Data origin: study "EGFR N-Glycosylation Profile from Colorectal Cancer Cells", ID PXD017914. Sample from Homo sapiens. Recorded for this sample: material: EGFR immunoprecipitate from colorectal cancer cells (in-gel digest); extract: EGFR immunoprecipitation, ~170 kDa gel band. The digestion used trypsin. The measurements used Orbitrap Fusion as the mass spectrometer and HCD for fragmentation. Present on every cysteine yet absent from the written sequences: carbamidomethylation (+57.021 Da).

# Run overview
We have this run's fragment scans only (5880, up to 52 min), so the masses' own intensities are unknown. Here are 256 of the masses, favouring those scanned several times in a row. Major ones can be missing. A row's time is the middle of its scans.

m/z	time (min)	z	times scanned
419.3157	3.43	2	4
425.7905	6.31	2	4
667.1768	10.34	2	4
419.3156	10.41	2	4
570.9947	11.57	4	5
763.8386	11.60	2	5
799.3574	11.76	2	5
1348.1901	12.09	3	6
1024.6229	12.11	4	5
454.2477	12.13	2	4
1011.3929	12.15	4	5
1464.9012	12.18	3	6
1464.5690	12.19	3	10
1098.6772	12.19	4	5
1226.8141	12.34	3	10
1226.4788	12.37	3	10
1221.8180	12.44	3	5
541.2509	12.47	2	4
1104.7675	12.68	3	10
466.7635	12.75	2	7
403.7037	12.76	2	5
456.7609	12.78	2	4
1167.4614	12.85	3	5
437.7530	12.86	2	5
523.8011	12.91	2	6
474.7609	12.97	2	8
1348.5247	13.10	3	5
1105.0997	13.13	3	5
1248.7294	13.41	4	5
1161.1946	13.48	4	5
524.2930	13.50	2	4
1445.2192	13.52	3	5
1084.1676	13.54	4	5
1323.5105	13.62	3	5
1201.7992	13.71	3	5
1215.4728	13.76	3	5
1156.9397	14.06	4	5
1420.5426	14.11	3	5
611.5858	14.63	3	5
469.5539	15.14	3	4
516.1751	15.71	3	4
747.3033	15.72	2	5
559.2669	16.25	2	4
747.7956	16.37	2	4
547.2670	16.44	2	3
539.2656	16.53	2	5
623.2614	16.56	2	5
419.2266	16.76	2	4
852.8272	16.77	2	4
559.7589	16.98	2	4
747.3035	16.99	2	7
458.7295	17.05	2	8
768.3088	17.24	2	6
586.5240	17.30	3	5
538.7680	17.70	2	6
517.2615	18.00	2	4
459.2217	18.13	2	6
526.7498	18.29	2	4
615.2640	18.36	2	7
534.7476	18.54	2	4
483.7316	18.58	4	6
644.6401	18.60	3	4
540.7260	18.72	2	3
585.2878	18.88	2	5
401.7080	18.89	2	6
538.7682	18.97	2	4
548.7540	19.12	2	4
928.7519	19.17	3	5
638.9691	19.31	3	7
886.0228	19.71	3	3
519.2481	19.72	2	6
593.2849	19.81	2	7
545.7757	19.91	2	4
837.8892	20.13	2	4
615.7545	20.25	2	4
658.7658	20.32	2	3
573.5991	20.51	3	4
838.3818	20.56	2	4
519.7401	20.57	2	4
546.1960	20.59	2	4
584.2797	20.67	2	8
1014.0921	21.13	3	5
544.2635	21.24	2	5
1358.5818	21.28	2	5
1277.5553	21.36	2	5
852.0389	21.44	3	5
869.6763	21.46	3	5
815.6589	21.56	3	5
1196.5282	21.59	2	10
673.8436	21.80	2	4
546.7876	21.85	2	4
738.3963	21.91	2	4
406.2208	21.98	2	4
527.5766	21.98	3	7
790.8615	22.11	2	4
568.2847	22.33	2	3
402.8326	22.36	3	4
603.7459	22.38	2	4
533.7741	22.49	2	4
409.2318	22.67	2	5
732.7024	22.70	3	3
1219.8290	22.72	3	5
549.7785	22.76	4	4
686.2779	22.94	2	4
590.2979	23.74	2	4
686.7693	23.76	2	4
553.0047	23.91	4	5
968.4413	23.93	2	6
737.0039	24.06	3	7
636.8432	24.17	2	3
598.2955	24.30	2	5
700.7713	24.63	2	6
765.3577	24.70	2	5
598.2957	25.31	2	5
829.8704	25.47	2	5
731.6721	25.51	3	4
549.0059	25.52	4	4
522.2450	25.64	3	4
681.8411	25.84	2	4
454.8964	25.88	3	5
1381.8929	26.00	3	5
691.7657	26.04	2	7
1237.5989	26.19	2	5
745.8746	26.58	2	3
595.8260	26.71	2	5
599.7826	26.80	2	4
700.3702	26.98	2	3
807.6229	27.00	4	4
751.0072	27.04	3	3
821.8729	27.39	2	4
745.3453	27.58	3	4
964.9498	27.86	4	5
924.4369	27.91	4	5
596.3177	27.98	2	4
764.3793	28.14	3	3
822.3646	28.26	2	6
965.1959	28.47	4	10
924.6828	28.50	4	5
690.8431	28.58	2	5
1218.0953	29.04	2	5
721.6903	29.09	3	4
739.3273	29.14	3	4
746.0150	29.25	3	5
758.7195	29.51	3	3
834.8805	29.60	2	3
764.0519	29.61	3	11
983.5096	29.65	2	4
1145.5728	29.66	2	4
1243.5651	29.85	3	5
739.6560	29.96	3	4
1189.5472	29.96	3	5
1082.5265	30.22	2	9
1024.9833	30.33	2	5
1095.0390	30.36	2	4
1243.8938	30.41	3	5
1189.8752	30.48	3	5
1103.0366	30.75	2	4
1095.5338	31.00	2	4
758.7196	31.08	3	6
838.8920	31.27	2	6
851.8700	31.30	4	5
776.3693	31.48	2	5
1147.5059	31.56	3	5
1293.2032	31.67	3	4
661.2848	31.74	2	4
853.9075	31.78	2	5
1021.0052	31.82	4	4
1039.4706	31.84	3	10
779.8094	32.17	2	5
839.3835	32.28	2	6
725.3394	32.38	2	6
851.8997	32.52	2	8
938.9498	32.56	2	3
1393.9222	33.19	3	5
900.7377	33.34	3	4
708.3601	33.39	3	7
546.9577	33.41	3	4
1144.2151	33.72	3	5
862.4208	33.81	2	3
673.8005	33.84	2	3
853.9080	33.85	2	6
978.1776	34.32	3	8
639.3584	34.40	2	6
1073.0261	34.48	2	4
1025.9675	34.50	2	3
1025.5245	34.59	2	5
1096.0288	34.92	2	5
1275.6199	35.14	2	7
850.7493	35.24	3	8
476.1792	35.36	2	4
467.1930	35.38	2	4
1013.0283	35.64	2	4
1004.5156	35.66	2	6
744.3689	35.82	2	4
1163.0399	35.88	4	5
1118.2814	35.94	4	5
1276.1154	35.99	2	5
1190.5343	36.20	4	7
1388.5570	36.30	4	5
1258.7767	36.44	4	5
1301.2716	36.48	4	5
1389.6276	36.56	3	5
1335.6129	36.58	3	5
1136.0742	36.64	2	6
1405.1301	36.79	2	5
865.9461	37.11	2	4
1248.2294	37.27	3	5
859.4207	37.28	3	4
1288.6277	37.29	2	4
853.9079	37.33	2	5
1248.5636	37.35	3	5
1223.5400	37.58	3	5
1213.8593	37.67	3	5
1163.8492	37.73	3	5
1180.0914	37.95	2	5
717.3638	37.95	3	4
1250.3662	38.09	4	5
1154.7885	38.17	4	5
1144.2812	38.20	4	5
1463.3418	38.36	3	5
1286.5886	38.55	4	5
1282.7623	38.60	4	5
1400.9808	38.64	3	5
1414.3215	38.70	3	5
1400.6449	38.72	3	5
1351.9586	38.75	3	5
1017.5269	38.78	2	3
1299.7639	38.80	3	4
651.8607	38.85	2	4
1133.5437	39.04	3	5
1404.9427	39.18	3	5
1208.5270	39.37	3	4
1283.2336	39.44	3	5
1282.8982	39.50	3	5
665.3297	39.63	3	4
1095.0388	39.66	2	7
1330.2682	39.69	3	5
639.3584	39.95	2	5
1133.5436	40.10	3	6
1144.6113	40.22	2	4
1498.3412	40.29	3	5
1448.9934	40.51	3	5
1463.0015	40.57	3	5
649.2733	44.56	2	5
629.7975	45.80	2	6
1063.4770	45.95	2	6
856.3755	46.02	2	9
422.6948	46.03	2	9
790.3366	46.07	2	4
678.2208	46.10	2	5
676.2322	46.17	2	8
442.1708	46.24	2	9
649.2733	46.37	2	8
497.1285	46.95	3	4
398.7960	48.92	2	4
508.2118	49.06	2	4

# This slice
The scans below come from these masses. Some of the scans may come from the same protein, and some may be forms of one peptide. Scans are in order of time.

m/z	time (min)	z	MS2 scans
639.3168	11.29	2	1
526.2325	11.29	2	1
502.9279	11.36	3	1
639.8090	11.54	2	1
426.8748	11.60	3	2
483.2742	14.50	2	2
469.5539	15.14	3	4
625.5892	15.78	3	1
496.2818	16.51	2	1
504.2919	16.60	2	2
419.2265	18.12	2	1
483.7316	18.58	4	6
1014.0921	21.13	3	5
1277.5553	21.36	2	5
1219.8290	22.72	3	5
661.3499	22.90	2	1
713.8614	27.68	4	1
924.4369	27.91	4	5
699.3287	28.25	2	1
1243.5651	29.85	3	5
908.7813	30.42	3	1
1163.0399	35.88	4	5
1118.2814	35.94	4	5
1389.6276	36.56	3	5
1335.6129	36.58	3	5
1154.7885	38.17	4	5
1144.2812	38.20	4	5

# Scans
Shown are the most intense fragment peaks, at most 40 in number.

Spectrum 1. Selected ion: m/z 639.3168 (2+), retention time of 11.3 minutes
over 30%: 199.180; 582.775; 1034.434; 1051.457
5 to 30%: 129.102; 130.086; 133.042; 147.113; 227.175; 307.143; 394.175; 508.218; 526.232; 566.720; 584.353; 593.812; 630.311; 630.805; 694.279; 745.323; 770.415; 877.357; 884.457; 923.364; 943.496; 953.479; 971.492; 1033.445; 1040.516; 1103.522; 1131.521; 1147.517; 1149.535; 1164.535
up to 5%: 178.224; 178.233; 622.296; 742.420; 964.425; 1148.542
Putative IDs:
1) IISNRGENSCK [confident]
Fragment ions: 129.102 is y1-H2O, 130.086 is y1-NH3, 133.042 is imm(C(cam)), 147.113 is y1, 199.180 is a2, 227.175 is b2, 307.143 is y2, 394.175 is y3, 508.218 is y4, 526.232 is y9²⁺, 582.775 is y10²⁺, 584.353 is b5, 630.311 is precursor-H2O²⁺, 630.805 is precursor-NH3²⁺, 694.279 is y6, 742.420 is a7, 770.415 is b7, 884.457 is b8, 943.496 is a9, 953.479 is b9-H2O, 964.425 is y8, 971.492 is b9, 1033.445 is y9-H2O, 1034.434 is y9-NH3, 1051.457 is y9, 1103.522 is a10, 1131.521 is b10, 1147.517 is y10-NH3, 1164.535 is y10

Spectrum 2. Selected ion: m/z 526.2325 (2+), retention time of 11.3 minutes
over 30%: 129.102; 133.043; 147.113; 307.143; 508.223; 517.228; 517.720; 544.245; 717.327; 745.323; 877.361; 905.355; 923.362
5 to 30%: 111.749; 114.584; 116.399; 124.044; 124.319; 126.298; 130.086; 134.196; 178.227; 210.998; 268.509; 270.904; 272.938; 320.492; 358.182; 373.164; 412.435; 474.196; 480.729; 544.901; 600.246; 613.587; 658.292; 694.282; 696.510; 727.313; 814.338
Against scan 1, the neutral mass is about 226.17 Da lighter. The peaks in common include that scan's y1, y2, y4 and y6. Moved by the same mass: scan 1's b5 to 358.182 (b3 here), b7 to 544.245 (b5 here), b8 to 658.292 (b6 here), b9 to 745.323 (b7 here), b10 to 905.355 (b8 here).
Putative IDs:
1) SNRGENSCK [confident]
Fragment ions: 129.102 is y1-H2O, 130.086 is y1-NH3, 133.043 is imm(C(cam)), 147.113 is y1, 307.143 is y2, 358.182 is b3, 373.164 is b7²⁺, 474.196 is y8-NH3²⁺, 508.223 is y4, 517.228 is precursor-H2O²⁺, 517.720 is precursor-NH3²⁺, 544.245 is b5, 658.292 is b6, 694.282 is y6, 717.327 is a7, 727.313 is b7-H2O, 745.323 is b7, 877.361 is a8, 905.355 is b8

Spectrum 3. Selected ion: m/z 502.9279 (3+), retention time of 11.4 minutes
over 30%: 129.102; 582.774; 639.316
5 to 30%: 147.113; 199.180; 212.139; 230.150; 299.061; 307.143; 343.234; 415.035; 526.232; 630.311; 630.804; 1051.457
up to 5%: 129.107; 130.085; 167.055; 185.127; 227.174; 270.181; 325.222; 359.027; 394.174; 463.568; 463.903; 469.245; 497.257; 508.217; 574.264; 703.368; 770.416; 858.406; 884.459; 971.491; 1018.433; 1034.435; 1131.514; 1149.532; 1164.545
Relative to scan 1, the neutral mass is about 229.14 Da heavier. The peaks in common include scan 1's y1, y2, y3, y4, y9, y9²⁺, y10 and y10²⁺.
Putative IDs:
1) TKIISNRGENSCK [confident]
Fragment ions: 129.102 is y1-H2O, 130.085 is y1-NH3, 147.113 is y1, 199.180 is internal-II-CO, 212.139 is b2-H2O, 227.174 is internal-II, 230.150 is b2, 307.143 is y2, 325.222 is b3-H2O, 343.234 is b3, 394.174 is y3, 469.245 is y12³⁺, 497.257 is precursor-NH3³⁺, 508.217 is y4, 526.232 is y9²⁺, 574.264 is y10-NH3²⁺, 582.774 is y10²⁺, 630.311 is y11-H2O²⁺, 630.804 is y11-NH3²⁺, 639.316 is y11²⁺, 703.368 is y12²⁺, 1034.435 is y9-NH3, 1051.457 is y9, 1164.545 is y10

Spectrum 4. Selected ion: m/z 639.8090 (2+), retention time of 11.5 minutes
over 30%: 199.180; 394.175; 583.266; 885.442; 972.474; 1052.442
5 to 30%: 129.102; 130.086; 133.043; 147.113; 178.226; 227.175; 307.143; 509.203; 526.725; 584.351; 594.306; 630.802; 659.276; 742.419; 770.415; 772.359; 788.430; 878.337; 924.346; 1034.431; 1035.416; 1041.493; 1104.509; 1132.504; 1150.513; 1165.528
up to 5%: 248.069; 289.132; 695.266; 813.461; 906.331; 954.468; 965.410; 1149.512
Compared with scan 1, the neutral mass is about 0.98 Da heavier. Recurring here: that scan's b2, b5, b7, y1, y2 and y3. Shifted by that mass: scan 1's b8 to 885.442, b9 to 972.474, b10 to 1132.504, y4 to 509.203, y6 to 695.266.
Putative IDs:
1) IISNRGEN(+0.98)SCK [confident]
Fragment ions: 129.102 is y1-H2O, 130.086 is y1-NH3, 133.043 is imm(C(cam)), 147.113 is y1, 199.180 is a2, 227.175 is b2, 248.069 is internal-SC, 289.132 is y2-H2O, 307.143 is y2, 394.175 is y3, 509.203 is y4, 526.725 is y9²⁺, 583.266 is y10²⁺, 584.351 is b5, 630.802 is precursor-H2O²⁺, 695.266 is y6, 742.419 is a7, 770.415 is b7, 885.442 is b8, 954.468 is b9-H2O, 965.410 is y8, 972.474 is b9, 1034.431 is y9-H2O, 1035.416 is y9-NH3, 1052.442 is y9, 1104.509 is a10, 1132.504 is b10, 1165.528 is y10

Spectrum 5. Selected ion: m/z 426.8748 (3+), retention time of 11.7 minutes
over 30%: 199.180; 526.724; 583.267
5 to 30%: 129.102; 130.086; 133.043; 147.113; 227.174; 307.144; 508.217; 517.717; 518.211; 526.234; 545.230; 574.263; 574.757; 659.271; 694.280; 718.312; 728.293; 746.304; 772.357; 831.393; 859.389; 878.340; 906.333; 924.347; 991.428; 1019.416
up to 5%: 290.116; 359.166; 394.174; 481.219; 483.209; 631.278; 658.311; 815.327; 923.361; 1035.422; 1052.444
The same neutral mass as scan 4, at another charge and at about the same time. A modification may sit on another residue here, which would move the fragments between the two sites. The peaks in common include scan 4's b2, y1, y2, y3, y9, y9²⁺ and y10²⁺.
Putative IDs:
1) IISN(+0.98)RGENSCK [fairly confident]
Fragment ions: 129.102 is y1-H2O, 130.086 is y1-NH3, 133.043 is imm(C(cam)), 147.113 is y1, 199.180 is a2, 227.174 is b2, 290.116 is y2-NH3, 307.144 is y2, 359.166 is internal-SN(+0.98)R, 394.174 is y3, 483.209 is y8²⁺, 508.217 is y4, 517.717 is y9-H2O²⁺, 518.211 is y9-NH3²⁺, 526.724 is y9²⁺, 574.263 is y10-H2O²⁺, 574.757 is y10-NH3²⁺, 583.267 is y10²⁺, 694.280 is y6, 1035.422 is y9-NH3, 1052.444 is y9

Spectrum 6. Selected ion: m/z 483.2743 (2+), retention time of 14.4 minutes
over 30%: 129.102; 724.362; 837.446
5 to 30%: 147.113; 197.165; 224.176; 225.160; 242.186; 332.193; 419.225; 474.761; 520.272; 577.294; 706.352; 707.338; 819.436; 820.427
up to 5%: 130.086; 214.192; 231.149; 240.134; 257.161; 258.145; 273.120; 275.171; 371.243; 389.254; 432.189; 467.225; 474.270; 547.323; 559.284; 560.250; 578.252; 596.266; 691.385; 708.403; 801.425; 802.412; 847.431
Putative IDs:
1) KLFGTSGQK [confident]
Fragment ions: 129.102 is y1-H2O, 130.086 is y1-NH3, 147.113 is y1, 214.192 is a2, 224.176 is b2-H2O, 225.160 is b2-NH3, 242.186 is b2, 257.161 is y2-H2O, 258.145 is y2-NH3, 273.120 is internal-SGQ, 275.171 is y2, 332.193 is y3, 371.243 is b3-H2O, 389.254 is b3, 419.225 is y4, 474.270 is precursor-H2O²⁺, 474.761 is precursor-NH3²⁺, 520.272 is y5, 547.323 is b5, 559.284 is y6-H2O, 577.294 is y6, 706.352 is y7-H2O, 707.338 is y7-NH3, 724.362 is y7, 801.425 is b8-H2O, 802.412 is b8-NH3, 819.436 is b8, 820.427 is y8-NH3, 837.446 is y8

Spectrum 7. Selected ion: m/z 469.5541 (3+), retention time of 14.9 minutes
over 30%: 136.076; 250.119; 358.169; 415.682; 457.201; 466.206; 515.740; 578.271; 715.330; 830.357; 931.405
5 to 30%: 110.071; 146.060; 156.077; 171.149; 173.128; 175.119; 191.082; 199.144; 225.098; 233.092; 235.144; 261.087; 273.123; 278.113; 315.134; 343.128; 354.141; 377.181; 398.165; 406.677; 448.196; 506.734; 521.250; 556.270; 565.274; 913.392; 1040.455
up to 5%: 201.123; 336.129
Putative IDs:
1) NYVVTDHGSCVR [confident]
Fragment ions: 110.071 is imm(H), 136.076 is imm(Y), 171.149 is internal-VV-CO, 173.128 is internal-VT-CO, 175.119 is y1, 199.144 is internal-VV, 201.123 is internal-VT, 250.119 is a2, 261.087 is b2-NH3, 278.113 is b2, 336.129 is internal-TDH-H2O, 354.141 is internal-TDH, 358.169 is y6²⁺, 377.181 is b3, 415.682 is y7²⁺, 457.201 is y8-H2O²⁺, 466.206 is y8²⁺, 506.734 is y9-H2O²⁺, 515.740 is y9²⁺, 521.250 is y4, 556.270 is y10-H2O²⁺, 565.274 is y10²⁺, 578.271 is y5, 715.330 is y6, 830.357 is y7, 913.392 is y8-H2O, 931.405 is y8

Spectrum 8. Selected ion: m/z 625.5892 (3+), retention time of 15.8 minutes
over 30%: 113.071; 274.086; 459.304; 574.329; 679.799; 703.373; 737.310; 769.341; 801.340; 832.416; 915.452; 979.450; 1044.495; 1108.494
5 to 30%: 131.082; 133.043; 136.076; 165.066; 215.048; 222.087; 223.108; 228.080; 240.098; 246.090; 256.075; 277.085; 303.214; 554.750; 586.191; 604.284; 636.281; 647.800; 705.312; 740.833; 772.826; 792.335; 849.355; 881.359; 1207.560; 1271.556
Putative IDs:
1) (+42.01)-ACGADSYEM(+15.99)EEDGVRK [leaning]
Fragment ions: 133.043 is imm(C(cam)), 136.076 is imm(Y), 246.090 is a2, 256.075 is b2-H2O, 274.086 is b2, 277.085 is internal-EM(+15.99), 303.214 is y2, 459.304 is y4, 554.750 is y9²⁺, 574.329 is y5, 586.191 is b6-H2O, 604.284 is y10-CH4SO²⁺, 636.281 is y10²⁺, 647.800 is y11-CH4SO²⁺, 679.799 is y11²⁺, 703.373 is y6, 705.312 is y12-CH4SO²⁺, 737.310 is y12²⁺, 740.833 is y13-CH4SO²⁺, 769.341 is y14-CH4SO²⁺, 772.826 is y13²⁺, 792.335 is y14-H2O²⁺, 801.340 is y14²⁺, 832.416 is y7, 849.355 is y15-CH4SO²⁺, 881.359 is y15²⁺, 915.452 is y8-CH4SO, 979.450 is y8, 1044.495 is y9-CH4SO, 1108.494 is y9, 1207.560 is y10-CH4SO, 1271.556 is y10

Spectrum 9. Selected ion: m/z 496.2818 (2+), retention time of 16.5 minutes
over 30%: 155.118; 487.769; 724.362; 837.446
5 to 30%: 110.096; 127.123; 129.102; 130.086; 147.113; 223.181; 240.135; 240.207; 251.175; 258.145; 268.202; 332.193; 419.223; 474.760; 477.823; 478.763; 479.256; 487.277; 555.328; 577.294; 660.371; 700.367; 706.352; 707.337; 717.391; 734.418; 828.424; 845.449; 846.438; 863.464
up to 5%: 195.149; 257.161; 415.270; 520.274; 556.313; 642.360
Against scan 6, the neutral mass is about 26.01 Da heavier. The peaks in common include scan 6's y1, y3, y4, y5, y6, y7 and y8. Moved by the same mass: scan 6's b2 to 268.202, b3 to 415.270, b8 to 845.449.
Putative IDs:
1) (+26.02)-KLFGTSGQK [fairly confident]
Fragment ions: 127.123 is a1, 129.102 is y1-H2O, 130.086 is y1-NH3, 147.113 is y1, 155.118 is b1, 240.207 is a2, 251.175 is b2-NH3, 257.161 is y2-H2O, 258.145 is y2-NH3, 268.202 is b2, 332.193 is y3, 415.270 is b3, 419.223 is y4, 487.277 is precursor-H2O²⁺, 487.769 is precursor-NH3²⁺, 520.274 is y5, 555.328 is b5-H2O, 556.313 is b5-NH3, 577.294 is y6, 642.360 is b6-H2O, 660.371 is b6, 700.367 is b7-NH3, 706.352 is y7-H2O, 707.337 is y7-NH3, 717.391 is b7, 724.362 is y7, 828.424 is b8-NH3, 837.446 is y8, 845.449 is b8

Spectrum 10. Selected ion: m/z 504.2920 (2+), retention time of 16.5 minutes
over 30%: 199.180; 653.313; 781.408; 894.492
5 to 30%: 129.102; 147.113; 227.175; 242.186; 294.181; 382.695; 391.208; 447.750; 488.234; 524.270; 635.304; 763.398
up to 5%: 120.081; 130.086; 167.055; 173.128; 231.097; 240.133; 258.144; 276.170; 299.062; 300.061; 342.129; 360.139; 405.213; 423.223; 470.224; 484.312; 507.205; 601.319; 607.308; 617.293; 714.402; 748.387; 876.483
Putative IDs:
1) ILKETEFK [confident]
Fragment ions: 120.081 is imm(F), 129.102 is y1-H2O, 130.086 is y1-NH3, 147.113 is y1, 199.180 is a2, 227.175 is b2, 231.097 is internal-ET, 240.133 is internal-KE-H2O, 242.186 is internal-LK, 258.144 is internal-KE, 276.170 is y2-H2O, 294.181 is y2, 342.129 is internal-ETE-H2O, 360.139 is internal-ETE, 382.695 is y6-NH3²⁺, 391.208 is y6²⁺, 405.213 is y3-H2O, 423.223 is y3, 447.750 is y7²⁺, 484.312 is b4, 488.234 is internal-KETE, 507.205 is internal-ETEF, 524.270 is y4, 635.304 is y5-H2O, 653.313 is y5, 714.402 is b6, 763.398 is y6-H2O, 781.408 is y6, 876.483 is y7-H2O, 894.492 is y7

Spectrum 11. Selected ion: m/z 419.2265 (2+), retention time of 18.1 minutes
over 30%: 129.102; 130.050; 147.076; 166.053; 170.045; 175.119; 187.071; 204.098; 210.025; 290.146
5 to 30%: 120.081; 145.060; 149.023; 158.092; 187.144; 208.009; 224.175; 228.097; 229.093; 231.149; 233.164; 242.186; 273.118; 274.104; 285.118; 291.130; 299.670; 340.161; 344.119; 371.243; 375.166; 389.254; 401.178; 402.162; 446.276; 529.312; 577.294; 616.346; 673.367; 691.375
Relative to scan 6, the neutral mass is about 128.10 Da lighter. Recurring here: that scan's b2 and b3. Moved by the same mass: that scan's y2 to 147.076 (y1 here), y3 to 204.098 (y2 here), y4 to 291.130 (y3 here).
Putative IDs:
1) KLFGTSGQ [confident]
Fragment ions: 120.081 is imm(F), 130.050 is y1-NH3, 145.060 is internal-SG, 147.076 is y1, 187.071 is y2-NH3, 204.098 is y2, 224.175 is b2-H2O, 242.186 is b2, 273.118 is y3-H2O, 274.104 is y3-NH3, 291.130 is y3, 371.243 is b3-H2O, 389.254 is b3, 446.276 is b4, 529.312 is b5-H2O, 616.346 is b6-H2O, 673.367 is b7-H2O, 691.375 is b7

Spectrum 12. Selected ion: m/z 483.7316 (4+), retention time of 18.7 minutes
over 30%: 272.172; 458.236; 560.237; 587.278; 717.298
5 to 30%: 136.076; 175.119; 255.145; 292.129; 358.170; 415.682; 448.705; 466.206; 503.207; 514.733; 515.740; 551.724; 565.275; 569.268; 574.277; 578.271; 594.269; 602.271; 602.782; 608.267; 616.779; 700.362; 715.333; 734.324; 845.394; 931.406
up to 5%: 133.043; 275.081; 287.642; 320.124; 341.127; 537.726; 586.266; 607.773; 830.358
Putative IDs:
1) GRECVDKCNLLEGEPR [confident]
Fragment ions: 133.043 is imm(C(cam)), 175.119 is y1, 255.145 is y2-NH3, 272.172 is y2, 275.081 is internal-CN, 458.236 is y4, 503.207 is b4, 551.724 is b9-NH3²⁺, 560.237 is b9²⁺, 569.268 is y5-H2O, 574.277 is a5, 587.278 is y5, 602.271 is b5, 607.773 is b10-H2O²⁺, 608.267 is b10-NH3²⁺, 616.779 is b10²⁺, 700.362 is y6, 717.298 is b6, 845.394 is b7

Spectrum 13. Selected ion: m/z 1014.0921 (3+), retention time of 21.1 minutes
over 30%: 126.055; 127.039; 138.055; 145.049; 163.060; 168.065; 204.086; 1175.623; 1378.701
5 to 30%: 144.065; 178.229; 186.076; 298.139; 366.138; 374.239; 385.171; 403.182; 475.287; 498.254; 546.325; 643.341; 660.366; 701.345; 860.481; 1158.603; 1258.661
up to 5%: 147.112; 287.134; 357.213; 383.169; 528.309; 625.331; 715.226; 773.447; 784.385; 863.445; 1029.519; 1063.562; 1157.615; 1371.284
Putative IDs:
1) DSLSIN(+1864.63)ATNIK [fairly confident]
Fragment ions: 138.055 is ox HexNAc fragment, 144.065 is ox HexNAc fragment, 147.112 is y1, 168.065 is ox HexNAc-2H2O, 186.076 is ox HexNAc-H2O, 204.086 is ox HexNAc, 287.134 is internal-NAT, 298.139 is b3-H2O, 357.213 is y3-NH3, 366.138 is ox HexHexNAc, 374.239 is y3, 385.171 is b4-H2O, 403.182 is b4, 475.287 is y4, 498.254 is b5-H2O, 528.309 is y5-H2O, 546.325 is y5, 643.341 is y6-NH3, 660.366 is y6, 701.345 is b7, 773.447 is y7, 784.385 is b8-H2O, 860.481 is y8, 1029.519 is b10, 1175.623 is Y0, 1378.701 is Y1

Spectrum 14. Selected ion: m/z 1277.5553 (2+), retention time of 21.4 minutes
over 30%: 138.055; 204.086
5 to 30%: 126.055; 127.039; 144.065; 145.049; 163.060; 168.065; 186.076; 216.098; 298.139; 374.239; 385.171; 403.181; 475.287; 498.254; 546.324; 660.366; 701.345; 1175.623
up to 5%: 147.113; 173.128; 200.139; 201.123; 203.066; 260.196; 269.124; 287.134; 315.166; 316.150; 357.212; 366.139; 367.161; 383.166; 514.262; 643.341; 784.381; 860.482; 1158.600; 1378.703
Putative IDs:
1) DSLSIN(+1378.48)ATNIK [fairly confident]
Fragment ions: 138.055 is ox HexNAc fragment, 144.065 is ox HexNAc fragment, 147.113 is y1, 168.065 is ox HexNAc-2H2O, 173.128 is internal-SL-CO, 186.076 is ox HexNAc-H2O, 201.123 is internal-SL, 203.066 is b2, 204.086 is ox HexNAc, 216.098 is internal-TN, 260.196 is y2, 269.124 is internal-NAT-H2O, 287.134 is internal-NAT, 298.139 is b3-H2O, 315.166 is internal-SIN, 316.150 is b3, 357.212 is y3-NH3, 366.139 is ox HexHexNAc, 374.239 is y3, 385.171 is b4-H2O, 403.181 is b4, 475.287 is y4, 498.254 is b5-H2O, 546.324 is y5, 643.341 is y6-NH3, 660.366 is y6, 701.345 is b7, 784.381 is b8-H2O, 860.482 is y8, 1175.623 is Y0, 1378.703 is Y1

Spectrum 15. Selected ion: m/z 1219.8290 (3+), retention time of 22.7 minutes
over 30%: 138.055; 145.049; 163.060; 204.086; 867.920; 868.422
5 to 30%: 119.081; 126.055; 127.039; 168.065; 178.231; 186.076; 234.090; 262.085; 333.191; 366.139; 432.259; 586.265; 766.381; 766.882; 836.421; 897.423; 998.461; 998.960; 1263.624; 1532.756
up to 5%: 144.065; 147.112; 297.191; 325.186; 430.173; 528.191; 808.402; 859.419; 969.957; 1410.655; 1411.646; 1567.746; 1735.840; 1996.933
Putative IDs: not identified

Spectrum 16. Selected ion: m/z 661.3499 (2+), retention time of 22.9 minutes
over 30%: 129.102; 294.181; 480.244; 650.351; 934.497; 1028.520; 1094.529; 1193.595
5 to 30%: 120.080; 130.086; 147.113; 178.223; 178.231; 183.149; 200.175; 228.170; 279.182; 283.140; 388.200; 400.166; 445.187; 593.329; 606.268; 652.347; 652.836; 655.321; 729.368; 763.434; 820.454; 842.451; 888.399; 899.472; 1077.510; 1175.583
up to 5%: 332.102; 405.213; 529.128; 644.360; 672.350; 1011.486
Putative IDs:
1) KVCNGIGIGEFK [confident]
Fragment ions: 120.080 is imm(F), 129.102 is y1-H2O, 130.086 is y1-NH3, 147.113 is y1, 200.175 is a2, 228.170 is b2, 294.181 is y2, 332.102 is internal-CNG, 388.200 is b3, 405.213 is y3-H2O, 445.187 is internal-CNGI, 480.244 is y4, 593.329 is y5, 650.351 is y6, 652.347 is precursor-H2O²⁺, 652.836 is precursor-NH3²⁺, 655.321 is b6-NH3, 672.350 is b6, 729.368 is b7, 763.434 is y7, 820.454 is y8, 842.451 is b8, 899.472 is b9, 934.497 is y9, 1011.486 is b10-NH3, 1028.520 is b10, 1077.510 is y10-NH3, 1094.529 is y10, 1175.583 is b11, 1193.595 is y11

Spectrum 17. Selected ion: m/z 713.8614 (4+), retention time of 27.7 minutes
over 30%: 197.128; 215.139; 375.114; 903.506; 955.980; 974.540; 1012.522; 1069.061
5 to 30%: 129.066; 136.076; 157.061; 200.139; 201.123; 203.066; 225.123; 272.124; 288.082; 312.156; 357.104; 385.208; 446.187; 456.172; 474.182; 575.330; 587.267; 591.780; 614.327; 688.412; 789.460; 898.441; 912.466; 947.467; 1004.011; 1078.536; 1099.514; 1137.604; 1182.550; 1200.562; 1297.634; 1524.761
Putative IDs:
1) EISDGDVIISGNKNLCYANTINWKK [confident]
Fragment ions: 136.076 is imm(Y), 201.123 is internal-IS, 203.066 is internal-SD, 215.139 is a2, 225.123 is b2-H2O, 272.124 is internal-GDV, 288.082 is internal-DGD, 312.156 is b3-H2O, 375.114 is internal-SDGD, 385.208 is internal-GDVI, 575.330 is y4, 688.412 is y5, 789.460 is y6, 903.506 is y7, 912.466 is y15²⁺, 947.467 is y16-NH3²⁺, 955.980 is y16²⁺, 974.540 is y8, 1004.011 is y17-NH3²⁺, 1012.522 is y17²⁺, 1069.061 is y18²⁺, 1137.604 is y9, 1297.634 is y10, 1524.761 is y12

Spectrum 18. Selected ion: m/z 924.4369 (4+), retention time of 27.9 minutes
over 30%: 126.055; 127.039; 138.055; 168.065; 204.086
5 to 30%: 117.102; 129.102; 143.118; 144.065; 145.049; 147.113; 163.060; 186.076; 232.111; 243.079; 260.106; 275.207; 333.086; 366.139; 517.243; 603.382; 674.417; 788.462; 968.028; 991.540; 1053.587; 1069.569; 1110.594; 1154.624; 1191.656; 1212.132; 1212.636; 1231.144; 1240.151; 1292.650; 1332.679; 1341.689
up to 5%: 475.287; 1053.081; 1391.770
Putative IDs: unassigned

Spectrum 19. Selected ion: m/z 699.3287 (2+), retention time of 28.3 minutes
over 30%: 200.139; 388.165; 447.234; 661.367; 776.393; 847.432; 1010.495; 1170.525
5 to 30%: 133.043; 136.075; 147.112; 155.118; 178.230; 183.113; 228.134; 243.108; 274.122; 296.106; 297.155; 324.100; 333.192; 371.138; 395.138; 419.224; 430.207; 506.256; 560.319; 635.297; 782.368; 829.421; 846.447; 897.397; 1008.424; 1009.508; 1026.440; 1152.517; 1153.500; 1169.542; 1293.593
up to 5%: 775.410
Putative IDs:
1) NLCYAN(+0.98)TINWK [confident]
Fragment ions: 133.043 is imm(C(cam)), 136.075 is imm(Y), 147.112 is y1, 200.139 is a2, 228.134 is b2, 274.122 is internal-LC, 296.106 is internal-CY-CO, 324.100 is internal-CY, 333.192 is y2, 371.138 is b3-NH3, 388.165 is b3, 395.138 is internal-CYA, 430.207 is y3-NH3, 447.234 is y3, 560.319 is y4, 661.367 is y5, 776.393 is y6, 829.421 is y7-H2O, 847.432 is y7, 1010.495 is y8, 1152.517 is y9-H2O, 1153.500 is y9-NH3, 1170.525 is y9

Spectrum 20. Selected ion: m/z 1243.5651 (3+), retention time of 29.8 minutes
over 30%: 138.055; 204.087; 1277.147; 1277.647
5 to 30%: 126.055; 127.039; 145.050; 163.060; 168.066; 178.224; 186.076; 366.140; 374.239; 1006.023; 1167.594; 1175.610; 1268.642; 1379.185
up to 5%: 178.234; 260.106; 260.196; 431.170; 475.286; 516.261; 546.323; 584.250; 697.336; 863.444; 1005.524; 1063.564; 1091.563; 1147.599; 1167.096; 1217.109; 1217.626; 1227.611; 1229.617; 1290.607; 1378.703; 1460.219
Putative IDs: no confident match

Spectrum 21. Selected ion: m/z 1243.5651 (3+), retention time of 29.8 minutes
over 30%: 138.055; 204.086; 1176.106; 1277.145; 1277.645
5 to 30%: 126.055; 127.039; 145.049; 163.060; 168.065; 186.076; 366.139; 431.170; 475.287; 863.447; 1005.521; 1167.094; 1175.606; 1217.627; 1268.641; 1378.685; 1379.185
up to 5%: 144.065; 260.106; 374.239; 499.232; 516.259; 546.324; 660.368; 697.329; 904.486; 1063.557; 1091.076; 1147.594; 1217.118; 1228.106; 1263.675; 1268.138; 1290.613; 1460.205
Putative IDs:
1) VCNGIGIGEFKDSLSIN(+1378.48)ATNIK [fairly confident]
Fragment ions: 138.055 is ox HexNAc fragment, 144.065 is ox HexNAc fragment, 168.065 is ox HexNAc-2H2O, 186.076 is ox HexNAc-H2O, 204.086 is ox HexNAc, 260.106 is b2, 366.139 is ox HexHexNAc, 374.239 is y3, 431.170 is b4, 475.287 is y4, 546.324 is y5, 660.368 is y6, 697.329 is b7-NH3, 1277.145 is Y1²⁺, 1277.645 is Y1²⁺+i, 1290.613 is b12, 1378.685 is Y2²⁺, 1379.185 is Y2²⁺+i

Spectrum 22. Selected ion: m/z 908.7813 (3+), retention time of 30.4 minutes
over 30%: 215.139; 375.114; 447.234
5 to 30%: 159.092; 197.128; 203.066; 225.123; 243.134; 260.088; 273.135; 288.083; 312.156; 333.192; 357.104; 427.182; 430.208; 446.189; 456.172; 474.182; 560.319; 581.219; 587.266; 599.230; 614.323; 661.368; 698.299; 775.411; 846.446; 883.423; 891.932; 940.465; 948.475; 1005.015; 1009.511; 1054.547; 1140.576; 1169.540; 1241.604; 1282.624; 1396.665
Compared with scan 17, this peptide measures about 128.09 Da lighter. Moved by the same mass: scan 17's y4 to 447.234 (y3 here), y5 to 560.319 (y4 here), y6 to 661.368 (y5 here), y7 to 775.411 (y6 here), y8 to 846.446 (y7 here).
Putative IDs:
1) EISDGDVIISGNKNLCYANTINWK [confident]
Fragment ions: 159.092 is imm(W), 203.066 is internal-SD, 215.139 is a2, 225.123 is b2-H2O, 243.134 is b2, 260.088 is internal-SDG, 288.083 is internal-DGD, 312.156 is b3-H2O, 333.192 is y2, 375.114 is internal-SDGD, 427.182 is b4-H2O, 430.208 is y3-NH3, 447.234 is y3, 560.319 is y4, 599.230 is b6-H2O, 661.368 is y5, 698.299 is b7-H2O, 775.411 is y6, 846.446 is y7, 883.423 is y15-NH3²⁺, 891.932 is y15²⁺, 948.475 is y16²⁺, 1005.015 is y17²⁺, 1009.511 is y8, 1054.547 is y18²⁺, 1140.576 is y20²⁺, 1169.540 is y9, 1241.604 is y22²⁺, 1282.624 is y10, 1396.665 is y11

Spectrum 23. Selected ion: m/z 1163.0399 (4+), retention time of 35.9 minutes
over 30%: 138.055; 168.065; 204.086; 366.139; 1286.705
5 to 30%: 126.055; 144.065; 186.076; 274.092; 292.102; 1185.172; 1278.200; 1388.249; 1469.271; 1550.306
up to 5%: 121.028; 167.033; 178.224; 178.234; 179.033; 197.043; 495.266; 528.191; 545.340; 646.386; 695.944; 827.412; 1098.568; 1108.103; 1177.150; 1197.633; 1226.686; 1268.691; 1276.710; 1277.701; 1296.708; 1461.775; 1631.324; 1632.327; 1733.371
Putative IDs:
1) TKQHGQFSLAVVSLN(+2278.81)ITSLGLR picked at isotope +1 [fairly confident]
Fragment ions: 138.055 is ox HexNAc fragment, 144.065 is ox HexNAc fragment, 168.065 is ox HexNAc-2H2O, 186.076 is ox HexNAc-H2O, 204.086 is ox HexNAc, 274.092 is ox NeuAc-H2O, 292.102 is ox NeuAc, 366.139 is ox HexHexNAc, 495.266 is b4, 528.191 is ox Hex2HexNAc, 545.340 is y5, 646.386 is y6, 827.412 is b7, 1098.568 is b10, 1185.172 is Y0²⁺, 1197.633 is b11, 1286.705 is Y1²⁺, 1296.708 is b12, 1388.249 is Y2²⁺, 1469.271 is Y3²⁺, 1550.306 is Y4²⁺, 1631.324 is Y5²⁺

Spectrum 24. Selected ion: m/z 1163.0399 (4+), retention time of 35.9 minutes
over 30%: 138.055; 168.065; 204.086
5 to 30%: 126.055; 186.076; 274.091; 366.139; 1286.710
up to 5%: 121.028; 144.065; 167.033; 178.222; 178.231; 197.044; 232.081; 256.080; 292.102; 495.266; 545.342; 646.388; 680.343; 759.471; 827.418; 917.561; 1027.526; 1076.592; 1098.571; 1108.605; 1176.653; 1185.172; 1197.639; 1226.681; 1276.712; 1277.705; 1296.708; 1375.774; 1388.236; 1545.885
Putative IDs:
1) TKQHGQFSLAVVSLN(+2278.81)ITSLGLR picked at isotope +1 [fairly confident]
Fragment ions: 138.055 is ox HexNAc fragment, 144.065 is ox HexNAc fragment, 168.065 is ox HexNAc-2H2O, 186.076 is ox HexNAc-H2O, 204.086 is ox HexNAc, 274.091 is ox NeuAc-H2O, 292.102 is ox NeuAc, 366.139 is ox HexHexNAc, 495.266 is b4, 545.342 is y5, 646.388 is y6, 680.343 is b6, 759.471 is y7, 827.418 is b7, 1027.526 is b9, 1098.571 is b10, 1185.172 is Y0²⁺, 1197.639 is b11, 1286.710 is Y1²⁺, 1296.708 is b12, 1388.236 is Y2²⁺

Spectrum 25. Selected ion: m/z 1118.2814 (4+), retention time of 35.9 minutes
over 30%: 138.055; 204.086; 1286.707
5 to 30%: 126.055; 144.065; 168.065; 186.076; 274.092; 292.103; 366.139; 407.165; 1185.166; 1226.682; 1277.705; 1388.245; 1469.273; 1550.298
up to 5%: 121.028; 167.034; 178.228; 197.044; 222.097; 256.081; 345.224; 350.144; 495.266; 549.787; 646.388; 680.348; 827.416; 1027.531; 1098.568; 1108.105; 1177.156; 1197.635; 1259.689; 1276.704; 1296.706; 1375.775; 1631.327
Putative IDs:
1) TKQHGQFSLAVVSLNITSLGLR, glycosylated (about 2101 Da of glycan, composition uncertain) [fairly confident]
Fragment ions: 138.055 is ox HexNAc fragment, 144.065 is ox HexNAc fragment, 168.065 is ox HexNAc-2H2O, 186.076 is ox HexNAc-H2O, 204.086 is ox HexNAc, 274.092 is ox NeuAc-H2O, 292.103 is ox NeuAc, 345.224 is y3, 366.139 is ox HexHexNAc, 495.266 is b4, 549.787 is b10²⁺, 646.388 is y6, 680.348 is b6, 827.416 is b7, 1027.531 is b9, 1098.568 is b10, 1185.166 is Y0²⁺, 1197.635 is b11, 1286.707 is Y1²⁺, 1296.706 is b12, 1388.245 is Y2²⁺, 1469.273 is Y3²⁺, 1550.298 is Y4²⁺, 1631.327 is Y5²⁺

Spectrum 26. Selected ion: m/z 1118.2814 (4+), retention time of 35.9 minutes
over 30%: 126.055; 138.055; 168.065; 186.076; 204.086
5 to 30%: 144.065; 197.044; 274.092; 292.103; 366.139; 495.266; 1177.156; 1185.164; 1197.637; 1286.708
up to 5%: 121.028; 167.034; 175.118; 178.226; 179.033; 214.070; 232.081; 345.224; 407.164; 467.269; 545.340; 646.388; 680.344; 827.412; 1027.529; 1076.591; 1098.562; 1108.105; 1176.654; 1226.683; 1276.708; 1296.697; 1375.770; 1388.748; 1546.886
Putative IDs:
1) TKQHGQFSLAVVSLNITSLGLR, glycosylated (about 2101 Da of glycan, composition uncertain) [fairly confident]
Fragment ions: 138.055 is ox HexNAc fragment, 144.065 is ox HexNAc fragment, 168.065 is ox HexNAc-2H2O, 175.118 is y1, 186.076 is ox HexNAc-H2O, 204.086 is ox HexNAc, 274.092 is ox NeuAc-H2O, 292.103 is ox NeuAc, 345.224 is y3, 366.139 is ox HexHexNAc, 467.269 is a4, 495.266 is b4, 545.340 is y5, 646.388 is y6, 680.344 is b6, 827.412 is b7, 1027.529 is b9, 1098.562 is b10, 1185.164 is Y0²⁺, 1197.637 is b11, 1286.708 is Y1²⁺, 1296.697 is b12

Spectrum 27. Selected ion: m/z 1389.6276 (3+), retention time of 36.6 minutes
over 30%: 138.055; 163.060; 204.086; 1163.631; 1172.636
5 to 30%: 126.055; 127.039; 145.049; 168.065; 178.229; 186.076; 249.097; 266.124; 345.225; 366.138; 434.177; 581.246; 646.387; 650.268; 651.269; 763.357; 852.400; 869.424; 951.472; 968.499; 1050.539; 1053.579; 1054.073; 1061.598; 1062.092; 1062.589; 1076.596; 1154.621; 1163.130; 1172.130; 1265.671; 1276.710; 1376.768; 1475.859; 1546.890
Putative IDs: none found

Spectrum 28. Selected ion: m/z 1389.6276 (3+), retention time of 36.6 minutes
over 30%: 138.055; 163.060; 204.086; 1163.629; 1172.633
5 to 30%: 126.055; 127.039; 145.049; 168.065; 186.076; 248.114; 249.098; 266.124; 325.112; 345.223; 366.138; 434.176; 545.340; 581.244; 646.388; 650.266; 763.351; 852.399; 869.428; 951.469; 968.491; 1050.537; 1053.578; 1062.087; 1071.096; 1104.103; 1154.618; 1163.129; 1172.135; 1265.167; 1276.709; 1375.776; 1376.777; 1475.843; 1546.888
Putative IDs: unidentified

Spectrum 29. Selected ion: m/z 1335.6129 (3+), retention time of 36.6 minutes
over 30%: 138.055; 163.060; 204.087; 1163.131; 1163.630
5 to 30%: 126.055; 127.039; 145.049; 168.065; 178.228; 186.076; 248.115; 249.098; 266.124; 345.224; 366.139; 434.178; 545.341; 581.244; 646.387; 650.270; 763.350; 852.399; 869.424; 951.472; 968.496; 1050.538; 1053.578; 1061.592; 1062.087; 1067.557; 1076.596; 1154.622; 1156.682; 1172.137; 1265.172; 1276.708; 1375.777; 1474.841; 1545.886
Putative IDs: no peptide assigned

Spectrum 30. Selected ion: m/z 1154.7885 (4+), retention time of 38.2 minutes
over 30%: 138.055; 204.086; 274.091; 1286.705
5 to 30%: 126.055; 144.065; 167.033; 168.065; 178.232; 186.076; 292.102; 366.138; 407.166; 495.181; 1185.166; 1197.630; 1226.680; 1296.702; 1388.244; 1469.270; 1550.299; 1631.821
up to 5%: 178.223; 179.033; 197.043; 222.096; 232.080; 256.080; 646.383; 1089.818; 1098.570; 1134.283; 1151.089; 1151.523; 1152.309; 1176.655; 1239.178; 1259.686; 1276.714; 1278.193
Putative IDs: not identified

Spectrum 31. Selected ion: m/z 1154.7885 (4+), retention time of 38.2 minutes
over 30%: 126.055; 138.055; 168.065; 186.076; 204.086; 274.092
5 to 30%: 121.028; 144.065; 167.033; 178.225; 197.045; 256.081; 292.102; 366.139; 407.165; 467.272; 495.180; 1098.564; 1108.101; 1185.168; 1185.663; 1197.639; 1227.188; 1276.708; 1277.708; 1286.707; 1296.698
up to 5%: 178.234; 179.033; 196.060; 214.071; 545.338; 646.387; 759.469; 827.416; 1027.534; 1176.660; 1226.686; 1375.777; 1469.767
Putative IDs:
1) TKQHGQFSLAVVSLN(+2245.80)ITSLGLR picked at isotope +1 [fairly confident]
Fragment ions: 138.055 is ox HexNAc fragment, 144.065 is ox HexNAc fragment, 168.065 is ox HexNAc-2H2O, 186.076 is ox HexNAc-H2O, 204.086 is ox HexNAc, 274.092 is ox NeuAc-H2O, 292.102 is ox NeuAc, 366.139 is ox HexHexNAc, 545.338 is y5, 646.387 is y6, 759.469 is y7, 827.416 is b7, 1027.534 is b9, 1098.564 is b10, 1185.168 is Y0²⁺, 1185.663 is Y0²⁺+i, 1197.639 is b11, 1286.707 is Y1²⁺, 1296.698 is b12

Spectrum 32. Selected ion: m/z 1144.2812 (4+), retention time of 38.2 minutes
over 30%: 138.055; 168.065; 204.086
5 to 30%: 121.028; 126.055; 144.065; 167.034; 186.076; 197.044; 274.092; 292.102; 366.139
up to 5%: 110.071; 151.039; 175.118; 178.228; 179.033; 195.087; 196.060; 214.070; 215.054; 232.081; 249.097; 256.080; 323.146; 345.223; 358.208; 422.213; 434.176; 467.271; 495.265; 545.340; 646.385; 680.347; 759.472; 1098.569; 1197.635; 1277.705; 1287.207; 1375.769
Putative IDs: unknown

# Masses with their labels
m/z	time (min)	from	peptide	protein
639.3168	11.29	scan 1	IISNRGENSCK	EGFR
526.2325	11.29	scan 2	SNRGENSCK	EGFR
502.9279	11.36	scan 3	TKIISNRGENSCK	EGFR
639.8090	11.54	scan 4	IISNRGEN(+0.98)SCK	EGFR
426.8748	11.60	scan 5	IISN(+0.98)RGENSCK	EGFR
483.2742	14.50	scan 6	KLFGTSGQK	EGFR
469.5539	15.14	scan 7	NYVVTDHGSCVR	EGFR
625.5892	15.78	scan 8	(+42.01)-ACGADSYEM(+15.99)EEDGVRK (uncertain)	EGFR, if the peptide is right
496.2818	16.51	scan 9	(+26.02)-KLFGTSGQK	EGFR
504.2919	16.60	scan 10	ILKETEFK	EGFR
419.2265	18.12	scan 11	KLFGTSGQ	EGFR
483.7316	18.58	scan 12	GRECVDKCNLLEGEPR	EGFR
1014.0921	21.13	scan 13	DSLSIN(+1864.63)ATNIK	EGFR
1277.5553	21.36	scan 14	DSLSIN(+1378.48)ATNIK	EGFR
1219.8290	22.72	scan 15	no label	-
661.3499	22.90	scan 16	KVCNGIGIGEFK	EGFR
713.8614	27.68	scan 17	EISDGDVIISGNKNLCYANTINWKK	EGFR
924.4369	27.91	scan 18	no label	-
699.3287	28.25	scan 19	NLCYAN(+0.98)TINWK	EGFR
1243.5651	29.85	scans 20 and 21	VCNGIGIGEFKDSLSIN(+1378.48)ATNIK	EGFR
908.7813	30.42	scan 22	EISDGDVIISGNKNLCYANTINWK	EGFR
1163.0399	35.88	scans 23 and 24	TKQHGQFSLAVVSLN(+2278.81)ITSLGLR picked at isotope +1	EGFR
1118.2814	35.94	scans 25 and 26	TKQHGQFSLAVVSLNITSLGLR with an N-glycan of about 2101 Da, composition not settled	EGFR
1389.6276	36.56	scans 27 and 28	no label	-
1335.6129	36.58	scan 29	no label	-
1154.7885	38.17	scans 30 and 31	TKQHGQFSLAVVSLN(+2245.80)ITSLGLR picked at isotope +1	EGFR
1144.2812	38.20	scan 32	no label	-

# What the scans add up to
- Scans 1, 2, 3, 4, 5, 6, 7, 9, 10, 11, 12, 13, 14, 16, 17, 19, 21, 22, 23, 24, 25, 26 and 31: 15 peptides of Epidermal growth factor receptor (EGFR, P00533). These scans cover residues 298-309, 335-357, 430-451, 455-500, 532-547 and 706-713 of its 1210 residues. Scan 8 may belong here too.